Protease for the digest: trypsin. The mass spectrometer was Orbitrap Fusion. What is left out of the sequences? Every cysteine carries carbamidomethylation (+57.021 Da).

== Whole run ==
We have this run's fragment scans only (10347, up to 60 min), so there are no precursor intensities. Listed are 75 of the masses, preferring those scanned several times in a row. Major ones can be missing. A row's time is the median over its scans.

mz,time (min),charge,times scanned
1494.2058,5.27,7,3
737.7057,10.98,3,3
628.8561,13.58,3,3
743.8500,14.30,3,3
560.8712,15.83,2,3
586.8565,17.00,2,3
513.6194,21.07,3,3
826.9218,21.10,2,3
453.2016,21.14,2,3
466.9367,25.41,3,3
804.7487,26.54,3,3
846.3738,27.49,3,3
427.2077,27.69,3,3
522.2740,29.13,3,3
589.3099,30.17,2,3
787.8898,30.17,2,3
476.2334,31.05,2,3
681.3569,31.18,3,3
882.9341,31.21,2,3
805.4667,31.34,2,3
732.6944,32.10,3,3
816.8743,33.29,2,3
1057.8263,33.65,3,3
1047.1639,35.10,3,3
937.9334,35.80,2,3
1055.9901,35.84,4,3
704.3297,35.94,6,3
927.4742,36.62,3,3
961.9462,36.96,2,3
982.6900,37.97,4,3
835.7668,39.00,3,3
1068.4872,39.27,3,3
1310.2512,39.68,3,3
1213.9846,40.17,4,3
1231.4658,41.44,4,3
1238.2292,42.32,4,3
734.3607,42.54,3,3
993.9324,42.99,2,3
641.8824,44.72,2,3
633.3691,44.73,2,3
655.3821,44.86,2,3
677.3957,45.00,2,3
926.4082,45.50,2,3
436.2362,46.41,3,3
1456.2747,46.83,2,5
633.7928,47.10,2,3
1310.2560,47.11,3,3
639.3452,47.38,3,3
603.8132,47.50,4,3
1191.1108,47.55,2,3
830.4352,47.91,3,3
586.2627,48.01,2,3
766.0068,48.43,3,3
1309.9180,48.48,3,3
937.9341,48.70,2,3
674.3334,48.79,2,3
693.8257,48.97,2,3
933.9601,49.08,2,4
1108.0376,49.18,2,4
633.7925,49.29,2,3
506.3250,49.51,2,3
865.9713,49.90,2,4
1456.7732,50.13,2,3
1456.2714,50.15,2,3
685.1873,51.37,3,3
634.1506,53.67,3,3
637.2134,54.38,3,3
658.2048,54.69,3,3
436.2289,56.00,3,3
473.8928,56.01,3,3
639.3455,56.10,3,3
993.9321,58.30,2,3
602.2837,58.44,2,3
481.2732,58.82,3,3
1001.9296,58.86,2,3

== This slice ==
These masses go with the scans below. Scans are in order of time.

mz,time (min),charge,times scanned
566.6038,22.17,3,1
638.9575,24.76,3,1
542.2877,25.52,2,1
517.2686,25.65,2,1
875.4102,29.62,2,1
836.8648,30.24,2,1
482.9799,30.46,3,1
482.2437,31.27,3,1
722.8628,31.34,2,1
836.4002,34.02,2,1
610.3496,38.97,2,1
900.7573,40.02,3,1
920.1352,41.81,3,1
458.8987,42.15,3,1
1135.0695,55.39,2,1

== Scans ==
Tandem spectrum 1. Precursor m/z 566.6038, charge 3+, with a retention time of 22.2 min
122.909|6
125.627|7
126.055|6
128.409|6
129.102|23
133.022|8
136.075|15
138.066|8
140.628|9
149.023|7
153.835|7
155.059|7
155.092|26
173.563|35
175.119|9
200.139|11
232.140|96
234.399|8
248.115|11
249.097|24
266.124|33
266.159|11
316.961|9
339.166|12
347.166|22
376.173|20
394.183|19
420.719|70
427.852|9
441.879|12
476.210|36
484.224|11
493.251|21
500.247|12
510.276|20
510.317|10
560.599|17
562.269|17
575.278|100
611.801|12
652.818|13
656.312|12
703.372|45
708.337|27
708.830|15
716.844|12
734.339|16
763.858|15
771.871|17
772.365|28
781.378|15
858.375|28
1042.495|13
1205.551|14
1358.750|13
Call: HQQVYSDHKVEDGR, 99%
Explained peaks: 575.278 y5, 232.140 y2, 420.719 y7++, 703.372 y6, 476.210 y4, 266.124 b2, 858.375 b7, 772.365 y13-NH3++, 708.337 y12-NH3++, 249.097 b2-NH3, 347.166 y3, 493.251 b4, 376.173 b3-H2O, 394.183 b3, 560.599 precursor-H2O+++, 562.269 b9++, 771.871 y13-H2O++, 136.075 imm Y, 1205.551 y10, 1042.495 y9, 652.818 y11++, 656.312 b5, 716.844 y12++, 611.801 b10++, 266.159 int HK, 248.115 b2-H2O, 175.119 y1

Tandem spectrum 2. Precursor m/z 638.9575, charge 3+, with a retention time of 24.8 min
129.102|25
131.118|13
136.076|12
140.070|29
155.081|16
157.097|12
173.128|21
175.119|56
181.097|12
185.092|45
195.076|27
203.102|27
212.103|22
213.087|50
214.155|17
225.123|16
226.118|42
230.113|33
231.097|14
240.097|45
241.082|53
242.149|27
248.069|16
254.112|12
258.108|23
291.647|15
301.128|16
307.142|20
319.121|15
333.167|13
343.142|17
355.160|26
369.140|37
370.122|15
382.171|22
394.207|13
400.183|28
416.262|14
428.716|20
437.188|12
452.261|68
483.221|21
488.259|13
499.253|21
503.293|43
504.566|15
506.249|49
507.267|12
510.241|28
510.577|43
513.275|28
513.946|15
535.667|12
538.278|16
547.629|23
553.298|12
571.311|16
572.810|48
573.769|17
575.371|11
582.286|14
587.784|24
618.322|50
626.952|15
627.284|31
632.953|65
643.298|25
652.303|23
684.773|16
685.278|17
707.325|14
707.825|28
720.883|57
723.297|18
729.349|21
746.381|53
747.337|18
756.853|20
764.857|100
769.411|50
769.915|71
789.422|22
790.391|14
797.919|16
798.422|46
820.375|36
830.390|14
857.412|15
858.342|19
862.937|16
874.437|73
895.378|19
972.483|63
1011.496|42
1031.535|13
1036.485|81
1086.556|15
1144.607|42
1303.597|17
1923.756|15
Call: QEEPQEYHQQE(+14.02)SAAAR, 85%
Explained peaks: 764.857 y13++, 874.437 y8, 632.953 precursor-H2O+++, 175.119 y1, 241.082 b2-NH3, 746.381 y7, 618.322 y6, 506.249 y9++, 240.097 b2-H2O, 510.577 y13+++ M+1, 1011.496 y9, 369.140 b3-H2O, 820.375 y14-H2O++, 230.113 a2, 510.241 y13+++, 400.183 int QQE(+14.02), 707.825 y12-NH3++, 355.160 int EPQ, 643.298 y11-H2O++, 587.784 y10++, 652.303 y11++, 258.108 b2, 382.171 int QQE(+14.02)-H2O, 729.349 y7-NH3, 428.716 y8-H2O++, 723.297 b6-H2O, 1303.597 y11, 857.412 y8-NH3, 370.122 b3-NH3, 707.325 y12-H2O++, 136.076 imm Y

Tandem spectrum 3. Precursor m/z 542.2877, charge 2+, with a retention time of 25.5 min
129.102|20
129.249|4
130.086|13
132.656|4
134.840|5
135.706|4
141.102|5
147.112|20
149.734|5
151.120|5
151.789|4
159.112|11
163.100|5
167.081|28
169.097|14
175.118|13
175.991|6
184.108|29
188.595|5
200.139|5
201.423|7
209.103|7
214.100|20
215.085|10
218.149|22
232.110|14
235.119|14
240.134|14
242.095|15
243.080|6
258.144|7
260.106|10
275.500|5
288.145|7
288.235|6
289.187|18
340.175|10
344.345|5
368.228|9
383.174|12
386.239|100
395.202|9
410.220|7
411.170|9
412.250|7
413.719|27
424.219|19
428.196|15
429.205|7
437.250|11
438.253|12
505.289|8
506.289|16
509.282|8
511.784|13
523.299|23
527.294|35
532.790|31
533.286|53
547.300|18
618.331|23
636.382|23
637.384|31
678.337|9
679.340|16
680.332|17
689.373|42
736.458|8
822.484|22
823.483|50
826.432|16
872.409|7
Call: ASVHAAPQFR, 98%
Explained peaks: 533.286 precursor-H2O++, 689.373 y6, 413.719 y7++, 618.331 y5, 547.300 y4, 826.432 y7, 240.134 b3-H2O, 175.118 y1, 395.202 b4, 258.144 b3

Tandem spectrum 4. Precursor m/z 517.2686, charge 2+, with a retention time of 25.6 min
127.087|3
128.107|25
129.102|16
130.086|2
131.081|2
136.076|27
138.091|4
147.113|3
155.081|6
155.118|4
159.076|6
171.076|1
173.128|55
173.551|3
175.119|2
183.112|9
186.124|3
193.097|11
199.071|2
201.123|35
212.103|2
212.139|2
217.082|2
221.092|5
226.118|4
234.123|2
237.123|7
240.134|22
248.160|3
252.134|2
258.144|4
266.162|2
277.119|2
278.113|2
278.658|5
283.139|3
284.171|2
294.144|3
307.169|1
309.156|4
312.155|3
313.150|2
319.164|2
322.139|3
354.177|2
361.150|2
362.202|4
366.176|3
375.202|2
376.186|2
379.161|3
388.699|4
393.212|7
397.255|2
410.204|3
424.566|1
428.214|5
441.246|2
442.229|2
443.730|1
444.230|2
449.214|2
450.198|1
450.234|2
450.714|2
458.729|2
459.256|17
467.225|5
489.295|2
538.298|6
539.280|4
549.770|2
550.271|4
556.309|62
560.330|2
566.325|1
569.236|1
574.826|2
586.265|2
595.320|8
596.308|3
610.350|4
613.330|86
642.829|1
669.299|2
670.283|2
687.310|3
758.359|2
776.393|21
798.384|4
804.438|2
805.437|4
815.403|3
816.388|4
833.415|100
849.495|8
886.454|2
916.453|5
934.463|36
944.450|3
Call: VTGYGPPNTK, 99%
Explained peaks: 833.415 y8, 613.330 y6, 556.309 y5, 173.128 a2, 934.463 y9, 201.123 b2, 136.076 imm Y, 240.134 b3-H2O, 776.393 y7, 459.256 y4, 129.102 y1-H2O, 193.097 int GY-CO, 183.112 b2-H2O, 595.320 y6-H2O, 538.298 y5-H2O, 155.081 int GP, 159.076 int TG, 221.092 int GY, 278.658 y5++, 916.453 y9-H2O, 258.144 b3, 388.699 y7++, 539.280 y5-NH3, 362.202 y3, 309.156 int PPN, 816.388 y8-NH3, 366.176 int GPPN, 322.139 int TGY, 127.087 int GP-CO, 379.161 int TGYG, 147.113 y1, 248.160 y2, 815.403 y8-H2O, 596.308 y6-NH3, 410.204 int PPNT, 441.246 y4-H2O, 458.729 y9-H2O++, 212.103 int PN, 130.086 y1-NH3, 252.134 int GPP, 442.229 y4-NH3, 313.150 int PNT, 131.081 int TG-CO, 278.113 int GYG, 307.169 y6++

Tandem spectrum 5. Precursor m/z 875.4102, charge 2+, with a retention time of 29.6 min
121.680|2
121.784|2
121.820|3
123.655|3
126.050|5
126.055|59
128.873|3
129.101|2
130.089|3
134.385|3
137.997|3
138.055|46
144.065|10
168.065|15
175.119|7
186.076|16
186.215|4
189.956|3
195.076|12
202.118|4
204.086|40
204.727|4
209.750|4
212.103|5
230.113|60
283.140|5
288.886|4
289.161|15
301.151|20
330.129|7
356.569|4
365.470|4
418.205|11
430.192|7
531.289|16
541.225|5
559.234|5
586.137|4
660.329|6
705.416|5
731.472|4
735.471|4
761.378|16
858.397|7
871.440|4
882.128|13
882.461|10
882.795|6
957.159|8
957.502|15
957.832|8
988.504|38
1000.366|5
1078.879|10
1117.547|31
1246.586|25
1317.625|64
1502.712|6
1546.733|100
Call: TQAEEINTELENR, carrying O-linked sugar of composition HexNAc1 (+203.079 Da) at an undetermined site, 90%
Explained peaks: 1546.733 Y0, 1317.625 y11, 230.113 b2, 138.055 ox HexNAc fragment, 204.086 ox HexNAc, 988.504 y8, 1117.547 y9, 1246.586 y10, 301.151 b3, 531.289 y4, 761.378 y6, 186.076 ox HexNAc-H2O, 168.065 ox HexNAc-2H2O, 289.161 y2, 418.205 y3, 144.065 ox HexNAc fragment, 330.129 int AEE, 430.192 b4, 858.397 y7-NH3, 175.119 y1, 660.329 y5, 559.234 b5, 541.225 b5-H2O, 212.103 b2-H2O, 283.140 b3-H2O, 202.118 a2

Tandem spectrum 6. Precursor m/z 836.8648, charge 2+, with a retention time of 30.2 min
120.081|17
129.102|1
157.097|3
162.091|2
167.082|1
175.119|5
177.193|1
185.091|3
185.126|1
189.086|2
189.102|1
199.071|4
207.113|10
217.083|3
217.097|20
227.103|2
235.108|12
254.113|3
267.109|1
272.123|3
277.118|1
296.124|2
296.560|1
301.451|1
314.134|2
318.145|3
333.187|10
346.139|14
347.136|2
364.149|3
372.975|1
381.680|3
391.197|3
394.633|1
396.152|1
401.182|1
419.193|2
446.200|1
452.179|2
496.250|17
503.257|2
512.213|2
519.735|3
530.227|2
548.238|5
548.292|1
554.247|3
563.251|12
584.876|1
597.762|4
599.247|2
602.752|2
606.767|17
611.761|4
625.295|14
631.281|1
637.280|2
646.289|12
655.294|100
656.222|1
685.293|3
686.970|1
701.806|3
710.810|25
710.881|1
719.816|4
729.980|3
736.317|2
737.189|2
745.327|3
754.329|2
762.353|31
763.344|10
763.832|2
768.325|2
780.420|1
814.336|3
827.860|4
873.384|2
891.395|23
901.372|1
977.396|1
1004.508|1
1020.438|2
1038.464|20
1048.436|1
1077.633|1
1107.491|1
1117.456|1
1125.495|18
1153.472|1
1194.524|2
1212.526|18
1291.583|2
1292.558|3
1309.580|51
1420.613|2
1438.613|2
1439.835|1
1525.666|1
Call: FSEPSSFEHEYGTR, 99%
Explained peaks: 655.294 y11++, 1309.580 y11, 762.353 y6, 710.810 y12-H2O++, 891.395 y7, 1038.464 y8, 217.097 b2-H2O, 1125.495 y9, 1212.526 y10, 606.767 y10++, 496.250 y4, 120.081 imm F, 625.295 y5, 346.139 b3-H2O, 646.289 y11-H2O++, 563.251 y9++, 235.108 b2, 207.113 a2, 333.187 y3, 175.119 y1, 548.238 b5, 719.816 y12++, 827.860 precursor-H2O++, 199.071 int SE-H2O, 597.762 y10-H2O++, 554.247 y9-H2O++, 254.113 int PSS-H2O, 157.097 int PS-CO, 685.293 int PSSFEH, 185.091 int PS, 364.149 b3, 272.123 int PSS, 519.735 y8++, 217.083 int SE, 1292.558 y11-NH3, 745.327 y6-NH3, 530.227 b5-H2O, 873.384 y7-H2O, 1194.524 y10-H2O, 754.329 y13-H2O++, 227.103 int EP, 1438.613 y12, 1020.438 a9, 314.134 int SEP, 296.124 int SEP-H2O, 1420.613 y12-H2O, 189.086 int SE-CO, 419.193 int PSSF, 1107.491 y9-H2O, 277.118 int FE, 446.200 y7++, 1525.666 y13, 1048.436 b9, 267.109 int EH, 167.082 int PS-H2O, 396.152 int EHE

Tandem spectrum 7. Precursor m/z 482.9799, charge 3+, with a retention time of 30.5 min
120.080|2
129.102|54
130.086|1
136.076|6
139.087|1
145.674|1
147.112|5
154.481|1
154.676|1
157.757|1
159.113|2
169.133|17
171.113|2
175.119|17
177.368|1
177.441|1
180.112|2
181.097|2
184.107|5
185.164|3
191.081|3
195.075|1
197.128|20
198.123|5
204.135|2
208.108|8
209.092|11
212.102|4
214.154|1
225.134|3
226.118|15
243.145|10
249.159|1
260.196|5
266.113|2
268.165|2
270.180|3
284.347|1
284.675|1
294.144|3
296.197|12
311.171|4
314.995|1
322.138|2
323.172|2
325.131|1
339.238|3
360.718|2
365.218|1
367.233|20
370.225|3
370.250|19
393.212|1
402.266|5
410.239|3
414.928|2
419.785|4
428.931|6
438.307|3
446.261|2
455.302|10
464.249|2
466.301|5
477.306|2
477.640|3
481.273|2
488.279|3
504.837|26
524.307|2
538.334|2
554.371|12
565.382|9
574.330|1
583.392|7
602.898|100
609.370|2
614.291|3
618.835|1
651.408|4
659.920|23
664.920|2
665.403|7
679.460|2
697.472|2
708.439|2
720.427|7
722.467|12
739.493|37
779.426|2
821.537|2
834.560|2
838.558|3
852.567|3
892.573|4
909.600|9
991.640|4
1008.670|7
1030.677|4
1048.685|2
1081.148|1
Call: KNPVVAVPVVLRR, 99%
Explained peaks: 602.898 y11++, 739.493 y6, 504.837 y9++, 659.920 y12++, 367.233 int PVVA, 197.128 int PV, 370.250 y6++, 169.133 int PV-CO, 175.119 y1, 226.118 b2-NH3, 296.197 int PVV, 554.371 y10++, 722.467 y6-NH3, 243.145 b2, 455.302 y8++, 565.382 int PVVLR, 909.600 y8, 1008.670 y9, 402.266 y11+++, 466.301 int PVVAV, 184.107 int NP-CO, 419.785 y7++, 311.171 int NPV, 892.573 y8-NH3, 212.102 int NP, 991.640 y9-NH3, 651.408 y12-NH3++, 410.239 int NPVV, 270.180 int VVA, 225.134 b2-H2O, 838.558 y7, 477.640 precursor-NH3+++ M+1, 323.172 b3-NH3, 821.537 y7-NH3, 171.113 int VA, 609.370 b6, 708.439 b7, 538.334 b5, 268.165 int AVP, 477.306 precursor-NH3+++

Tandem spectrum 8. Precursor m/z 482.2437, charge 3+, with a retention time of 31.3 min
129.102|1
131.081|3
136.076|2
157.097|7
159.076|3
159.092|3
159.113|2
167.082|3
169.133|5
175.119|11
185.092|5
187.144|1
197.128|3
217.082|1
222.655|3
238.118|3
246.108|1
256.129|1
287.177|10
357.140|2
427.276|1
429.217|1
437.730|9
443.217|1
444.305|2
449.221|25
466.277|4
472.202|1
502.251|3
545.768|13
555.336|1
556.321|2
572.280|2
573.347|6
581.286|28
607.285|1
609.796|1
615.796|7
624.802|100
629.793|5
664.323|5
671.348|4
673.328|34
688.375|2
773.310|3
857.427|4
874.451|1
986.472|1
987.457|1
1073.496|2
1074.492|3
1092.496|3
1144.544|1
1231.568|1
Call: VPSASEWDELRR, 99%
Explained peaks: 624.802 y10++, 673.328 y11++, 581.286 y9++, 449.221 y11+++, 545.768 y8++, 175.119 y1, 287.177 y4++, 437.730 y6++, 615.796 y10-H2O++, 157.097 int PS-CO, 573.347 y4, 185.092 int PS, 169.133 a2, 664.323 y11-H2O++, 671.348 y5-NH3, 857.427 y6-NH3, 222.655 y3++, 197.128 b2, 159.076 int SA, 238.118 int PSA-H2O, 502.251 y7++, 131.081 int SA-CO, 167.082 int PS-H2O, 159.092 imm W, 444.305 y3, 556.321 y4-NH3, 1073.496 y8-NH3, 688.375 y5, 572.280 y9-H2O++, 427.276 y3-NH3, 256.129 int PSA, 217.082 int SE, 874.451 y6, 472.202 int PSASE, 986.472 y7-NH3, 1231.568 y10-NH3, 429.217 y6-NH3++, 1144.544 y9-NH3, 246.108 int SAS, 555.336 y4-H2O

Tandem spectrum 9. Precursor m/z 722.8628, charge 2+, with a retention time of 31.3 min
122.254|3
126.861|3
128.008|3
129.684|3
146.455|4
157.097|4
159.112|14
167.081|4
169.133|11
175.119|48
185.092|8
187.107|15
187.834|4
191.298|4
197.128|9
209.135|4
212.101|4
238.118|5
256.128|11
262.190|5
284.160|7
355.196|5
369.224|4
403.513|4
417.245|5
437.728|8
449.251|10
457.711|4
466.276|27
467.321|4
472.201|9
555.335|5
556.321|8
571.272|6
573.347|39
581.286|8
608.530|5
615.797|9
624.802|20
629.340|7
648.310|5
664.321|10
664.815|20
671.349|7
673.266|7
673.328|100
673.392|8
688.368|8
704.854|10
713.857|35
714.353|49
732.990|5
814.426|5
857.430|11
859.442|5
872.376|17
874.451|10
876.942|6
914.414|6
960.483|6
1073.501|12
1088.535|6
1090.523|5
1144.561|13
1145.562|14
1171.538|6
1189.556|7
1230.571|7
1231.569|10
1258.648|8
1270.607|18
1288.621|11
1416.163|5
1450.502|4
Same neutral mass as scan 8, at another charge and at about the same time. The peaks in common include scan 8's y1, y4, y5, y6, y6++, y9++, y10++ and y11++.
Call: VPSASEWDELRR, 99%
Explained peaks: 673.328 y11++, 714.353 precursor-NH3++, 175.119 y1, 573.347 y4, 713.857 precursor-H2O++, 624.802 y10++, 664.815 y11-NH3++, 1270.607 b11, 872.376 b8, 1073.501 y8-NH3, 857.430 y6-NH3, 169.133 a2, 256.128 int PSA, 664.321 y11-H2O++, 1231.569 y10-NH3, 874.451 y6, 472.201 int PSASE, 615.797 y10-H2O++, 197.128 b2, 185.092 int PS, 688.368 y5, 556.321 y4-NH3, 581.286 y9++, 437.728 y6++, 671.349 y5-NH3, 1230.571 y10-H2O, 284.160 b3, 571.272 b6, 555.335 y4-H2O, 1090.523 y8, 238.118 int PSA-H2O, 355.196 b4, 157.097 int PS-CO, 167.081 int PS-H2O

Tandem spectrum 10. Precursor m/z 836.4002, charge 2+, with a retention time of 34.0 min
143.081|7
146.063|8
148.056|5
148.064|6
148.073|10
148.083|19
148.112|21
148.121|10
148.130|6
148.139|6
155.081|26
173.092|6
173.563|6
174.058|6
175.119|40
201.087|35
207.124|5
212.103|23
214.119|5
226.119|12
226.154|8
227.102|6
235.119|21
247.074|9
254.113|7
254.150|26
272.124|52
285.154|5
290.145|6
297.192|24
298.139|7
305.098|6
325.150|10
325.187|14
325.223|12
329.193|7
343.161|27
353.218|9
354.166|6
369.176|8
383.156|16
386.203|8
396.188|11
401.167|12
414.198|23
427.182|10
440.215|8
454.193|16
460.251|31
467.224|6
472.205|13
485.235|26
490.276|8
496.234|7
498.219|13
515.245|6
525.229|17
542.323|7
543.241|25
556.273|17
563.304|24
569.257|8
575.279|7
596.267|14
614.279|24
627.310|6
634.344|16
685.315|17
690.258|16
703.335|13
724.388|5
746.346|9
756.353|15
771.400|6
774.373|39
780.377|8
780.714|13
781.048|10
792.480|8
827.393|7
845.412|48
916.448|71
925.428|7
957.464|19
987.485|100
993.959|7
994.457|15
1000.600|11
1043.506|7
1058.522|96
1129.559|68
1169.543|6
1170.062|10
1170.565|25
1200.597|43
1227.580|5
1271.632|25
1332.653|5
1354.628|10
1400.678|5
Call: EAAEAAAAAAAAQDAVDR, 99%
Explained peaks: 987.485 y10, 1058.522 y11, 916.448 y9, 1129.559 y12, 272.124 b3, 845.412 y8, 1200.597 y13, 175.119 y1, 774.373 y7, 201.087 b2, 460.251 y4, 343.161 int AAEA, 543.241 b6, 1271.632 y14, 614.279 b7, 414.198 int QDAV, 525.229 b6-H2O, 685.315 b8, 556.273 y12-H2O++, 454.193 b5-H2O, 383.156 b4-H2O, 756.353 b9, 596.267 b7-H2O, 703.335 y6, 472.205 b5, 401.167 b4, 254.113 b3-H2O, 575.279 y5, 827.393 b10, 143.081 int AA, 627.310 y14-H2O++, 173.092 a2, 290.145 y2, 515.245 a6, 285.154 int AAAA, 214.119 int AAA, 1400.678 y15

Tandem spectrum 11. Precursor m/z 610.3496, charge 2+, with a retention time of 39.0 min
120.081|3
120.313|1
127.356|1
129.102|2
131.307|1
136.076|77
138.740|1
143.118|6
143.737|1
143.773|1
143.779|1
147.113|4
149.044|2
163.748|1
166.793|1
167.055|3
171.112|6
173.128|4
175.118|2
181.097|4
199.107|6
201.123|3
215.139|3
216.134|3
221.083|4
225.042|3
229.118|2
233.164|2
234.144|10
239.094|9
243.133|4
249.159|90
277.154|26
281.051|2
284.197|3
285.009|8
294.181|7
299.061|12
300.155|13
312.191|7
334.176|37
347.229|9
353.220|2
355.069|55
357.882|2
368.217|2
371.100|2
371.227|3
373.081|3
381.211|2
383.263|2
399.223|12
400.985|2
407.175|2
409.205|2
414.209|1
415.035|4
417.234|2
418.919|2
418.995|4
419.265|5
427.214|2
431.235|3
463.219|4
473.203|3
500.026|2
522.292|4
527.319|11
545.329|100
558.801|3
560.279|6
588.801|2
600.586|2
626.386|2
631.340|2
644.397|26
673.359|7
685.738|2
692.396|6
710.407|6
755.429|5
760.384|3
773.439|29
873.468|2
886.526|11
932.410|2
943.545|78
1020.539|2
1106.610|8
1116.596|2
Call: LYGLEVPTISK, 85%; else LYGLEVPTLSK, 10%
Explained peaks for the first candidate: 545.329 y5, 249.159 a2, 943.545 y9, 136.076 imm Y, 334.176 b3, 773.439 y7, 644.397 y6, 277.154 b2, 300.155 int GLE, 399.223 int GLEV, 886.526 y8, 527.319 y5-H2O, 234.144 y2, 347.229 y3, 1106.610 y10, 312.191 int PTI, 294.181 int PTI-H2O, 143.118 int GL-CO, 171.112 int GL, 199.107 int PT, 755.429 y7-H2O, 173.128 int IS-CO, 463.219 int YGLE, 181.097 int PT-H2O, 243.133 int LE, 147.113 y1, 201.123 int IS, 215.139 int TI, 216.134 y2-H2O, 229.118 int EV, 873.468 b8, 626.386 y6-H2O, 129.102 y1-H2O

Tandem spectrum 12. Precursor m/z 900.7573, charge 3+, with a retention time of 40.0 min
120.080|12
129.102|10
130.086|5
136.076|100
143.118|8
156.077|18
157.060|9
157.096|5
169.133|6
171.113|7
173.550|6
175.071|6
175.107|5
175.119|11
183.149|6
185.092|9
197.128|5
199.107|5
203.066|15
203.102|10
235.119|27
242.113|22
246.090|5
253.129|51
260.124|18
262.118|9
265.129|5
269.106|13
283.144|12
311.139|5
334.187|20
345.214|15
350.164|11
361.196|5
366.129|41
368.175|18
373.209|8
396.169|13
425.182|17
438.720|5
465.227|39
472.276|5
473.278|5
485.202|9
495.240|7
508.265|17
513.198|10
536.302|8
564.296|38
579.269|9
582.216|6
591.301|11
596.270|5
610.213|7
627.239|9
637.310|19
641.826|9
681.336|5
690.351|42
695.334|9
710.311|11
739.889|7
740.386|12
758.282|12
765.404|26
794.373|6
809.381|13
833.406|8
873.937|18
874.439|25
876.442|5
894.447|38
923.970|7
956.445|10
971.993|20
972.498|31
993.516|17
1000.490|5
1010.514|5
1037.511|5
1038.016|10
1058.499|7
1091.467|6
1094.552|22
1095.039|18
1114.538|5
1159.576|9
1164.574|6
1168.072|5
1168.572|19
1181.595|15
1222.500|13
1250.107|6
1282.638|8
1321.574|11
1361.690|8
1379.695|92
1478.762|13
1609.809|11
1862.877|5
Call: SDYFNMPVHMVPTSTVEKEFWR, 99%
Explained peaks: 136.076 imm Y, 1379.695 y11, 690.351 y11++, 366.129 b3, 465.227 int MPVH, 894.447 y6, 564.296 int PVHMV, 972.498 y16++ M+1, 765.404 y5, 874.439 y14++ M+1, 1094.552 y8, 971.993 y16++, 334.187 int PVH, 637.310 y4, 368.175 int VHM, 873.937 y14++, 508.265 y3, 425.182 int YFN, 993.516 y7, 203.066 b2, 1181.595 y9, 1478.762 y12, 1222.500 b10, 269.106 int HM, 758.282 b6, 120.080 imm F, 740.386 y12++ M+1, 283.144 int YF-CO, 1321.574 b11, 1609.809 y13, 591.301 y9++, 175.119 y1, 513.198 b4, 1038.016 y17++ M+1, 627.239 b5, 485.202 a4, 262.118 int FN, 641.826 y10++, 1282.638 y10, 833.406 y20+++, 1361.690 y11-H2O, 171.113 int PT-CO, 739.889 y12++, 610.213 b5-NH3, 175.071 a2, 1091.467 b9, 169.133 int PV-CO, 1164.574 y9-NH3, 311.139 int YF, 197.128 int PV, 876.442 y6-H2O, 1168.072 y19++, 246.090 int NM, 1037.511 y17++, 199.107 int PT, 438.720 y6-H2O++, 361.196 y2
Apparently also in the isolation window: TTGIVLDSGDGVSHTVPIYEGYALPH, 3+, precursor 900.12. Ions: 156.077 y1, 203.102 b2, 253.129 y2, 260.124 b3, 373.209 b4, 472.276 b5, 1159.576 y10

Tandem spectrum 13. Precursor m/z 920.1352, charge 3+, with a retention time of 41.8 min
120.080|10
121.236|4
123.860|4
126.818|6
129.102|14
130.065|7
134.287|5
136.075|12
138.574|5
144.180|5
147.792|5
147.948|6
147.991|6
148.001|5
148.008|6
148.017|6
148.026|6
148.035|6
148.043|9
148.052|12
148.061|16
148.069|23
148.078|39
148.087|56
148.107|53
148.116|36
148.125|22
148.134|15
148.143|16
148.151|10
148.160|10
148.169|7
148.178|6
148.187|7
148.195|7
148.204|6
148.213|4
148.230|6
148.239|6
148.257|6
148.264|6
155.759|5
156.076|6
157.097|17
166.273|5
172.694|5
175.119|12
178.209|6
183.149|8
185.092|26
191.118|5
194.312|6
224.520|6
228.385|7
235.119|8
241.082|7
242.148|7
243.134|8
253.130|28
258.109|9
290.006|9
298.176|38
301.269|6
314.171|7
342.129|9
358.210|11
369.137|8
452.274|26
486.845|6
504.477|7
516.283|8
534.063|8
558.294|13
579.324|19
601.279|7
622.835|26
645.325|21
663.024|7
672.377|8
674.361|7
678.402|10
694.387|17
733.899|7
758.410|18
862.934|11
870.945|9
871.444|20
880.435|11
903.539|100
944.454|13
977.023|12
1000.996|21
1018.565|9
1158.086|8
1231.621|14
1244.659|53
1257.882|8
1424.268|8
Call: SPLFAELLQEEEQPEDPKVQYLR, 99%
Explained peaks: 903.539 y7, 1244.659 y10, 298.176 b3, 185.092 b2, 622.835 y10++, 452.274 y7++, 1000.996 y16++, 645.325 b6, 579.324 y4, 758.410 b7, 157.097 a2, 558.294 int PLFAE, 944.454 y15++, 136.075 imm Y, 175.119 y1, 358.210 int PLF, 880.435 y14++, 678.402 y5, 120.080 imm F, 342.129 int PED, 1018.565 y8, 516.283 b5, 314.171 int AEL

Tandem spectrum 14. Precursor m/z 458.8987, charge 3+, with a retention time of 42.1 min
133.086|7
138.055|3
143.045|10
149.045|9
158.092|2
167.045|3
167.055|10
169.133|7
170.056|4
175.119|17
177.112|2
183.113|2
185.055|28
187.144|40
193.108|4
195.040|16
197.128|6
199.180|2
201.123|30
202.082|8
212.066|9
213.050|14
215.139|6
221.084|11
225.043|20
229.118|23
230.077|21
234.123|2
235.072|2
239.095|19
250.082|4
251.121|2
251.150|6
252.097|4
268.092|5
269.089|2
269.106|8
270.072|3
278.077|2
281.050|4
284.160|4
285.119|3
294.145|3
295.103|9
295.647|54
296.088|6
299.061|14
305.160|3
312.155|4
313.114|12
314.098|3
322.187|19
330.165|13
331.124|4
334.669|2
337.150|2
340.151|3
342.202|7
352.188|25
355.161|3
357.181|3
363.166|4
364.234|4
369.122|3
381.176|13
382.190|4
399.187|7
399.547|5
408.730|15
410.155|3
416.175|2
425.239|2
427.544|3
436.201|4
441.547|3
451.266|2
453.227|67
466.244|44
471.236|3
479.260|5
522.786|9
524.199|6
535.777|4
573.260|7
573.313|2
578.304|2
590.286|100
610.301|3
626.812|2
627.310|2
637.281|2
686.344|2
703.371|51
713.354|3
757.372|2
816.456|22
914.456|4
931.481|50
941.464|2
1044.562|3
Call: DNTIDLLHMFR, 99%
Explained peaks: 590.286 y4, 453.227 y3, 295.647 y4++, 703.371 y5, 931.481 y7, 466.244 y7++, 187.144 int TI-CO, 201.123 int ID-CO, 352.188 y5++, 229.118 int ID, 816.456 y6, 230.077 b2, 322.187 y2, 175.119 y1, 408.730 y6++, 213.050 b2-NH3, 330.165 int TID, 313.114 b3-H2O, 522.786 y8++, 212.066 b2-H2O, 269.106 int HM, 202.082 a2, 573.260 y4-NH3, 342.202 int IDL, 197.128 int TI-H2O, 251.150 int LH, 215.139 int TI, 479.260 int DLLH, 312.155 int TID-H2O, 436.201 y3-NH3, 382.190 int LHM, 364.234 int LLH, 331.124 b3, 914.456 y7-NH3, 314.098 b3-NH3, 1044.562 y8, 305.160 y2-NH3, 573.313 y9++, 158.092 y1-NH3, 416.175 int HMF, 686.344 y5-NH3

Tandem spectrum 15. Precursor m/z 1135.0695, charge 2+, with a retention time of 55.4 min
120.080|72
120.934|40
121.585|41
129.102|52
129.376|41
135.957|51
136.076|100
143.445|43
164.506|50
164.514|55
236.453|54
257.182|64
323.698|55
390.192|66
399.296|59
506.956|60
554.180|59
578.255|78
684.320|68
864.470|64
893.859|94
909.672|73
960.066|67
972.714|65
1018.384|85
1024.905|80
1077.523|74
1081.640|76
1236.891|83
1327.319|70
Call: unidentified

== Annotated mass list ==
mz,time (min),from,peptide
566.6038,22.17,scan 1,HQQVYSDHKVEDGR
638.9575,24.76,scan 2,QEEPQEYHQQE(+14.02)SAAAR
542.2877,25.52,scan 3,ASVHAAPQFR
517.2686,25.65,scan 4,VTGYGPPNTK
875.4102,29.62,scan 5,TQAEEINTELENR with O-linked sugar of composition HexNAc1 (+203.079 Da); the site is not settled
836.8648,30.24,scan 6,FSEPSSFEHEYGTR
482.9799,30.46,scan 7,KNPVVAVPVVLRR
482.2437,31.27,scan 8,VPSASEWDELRR
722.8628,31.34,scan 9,VPSASEWDELRR
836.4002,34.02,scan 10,EAAEAAAAAAAAQDAVDR
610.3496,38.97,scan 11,LYGLEVPTISK
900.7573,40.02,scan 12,SDYFNMPVHMVPTSTVEKEFWR
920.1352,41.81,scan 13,SPLFAELLQEEEQPEDPKVQYLR
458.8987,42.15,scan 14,DNTIDLLHMFR
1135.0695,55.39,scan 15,not assigned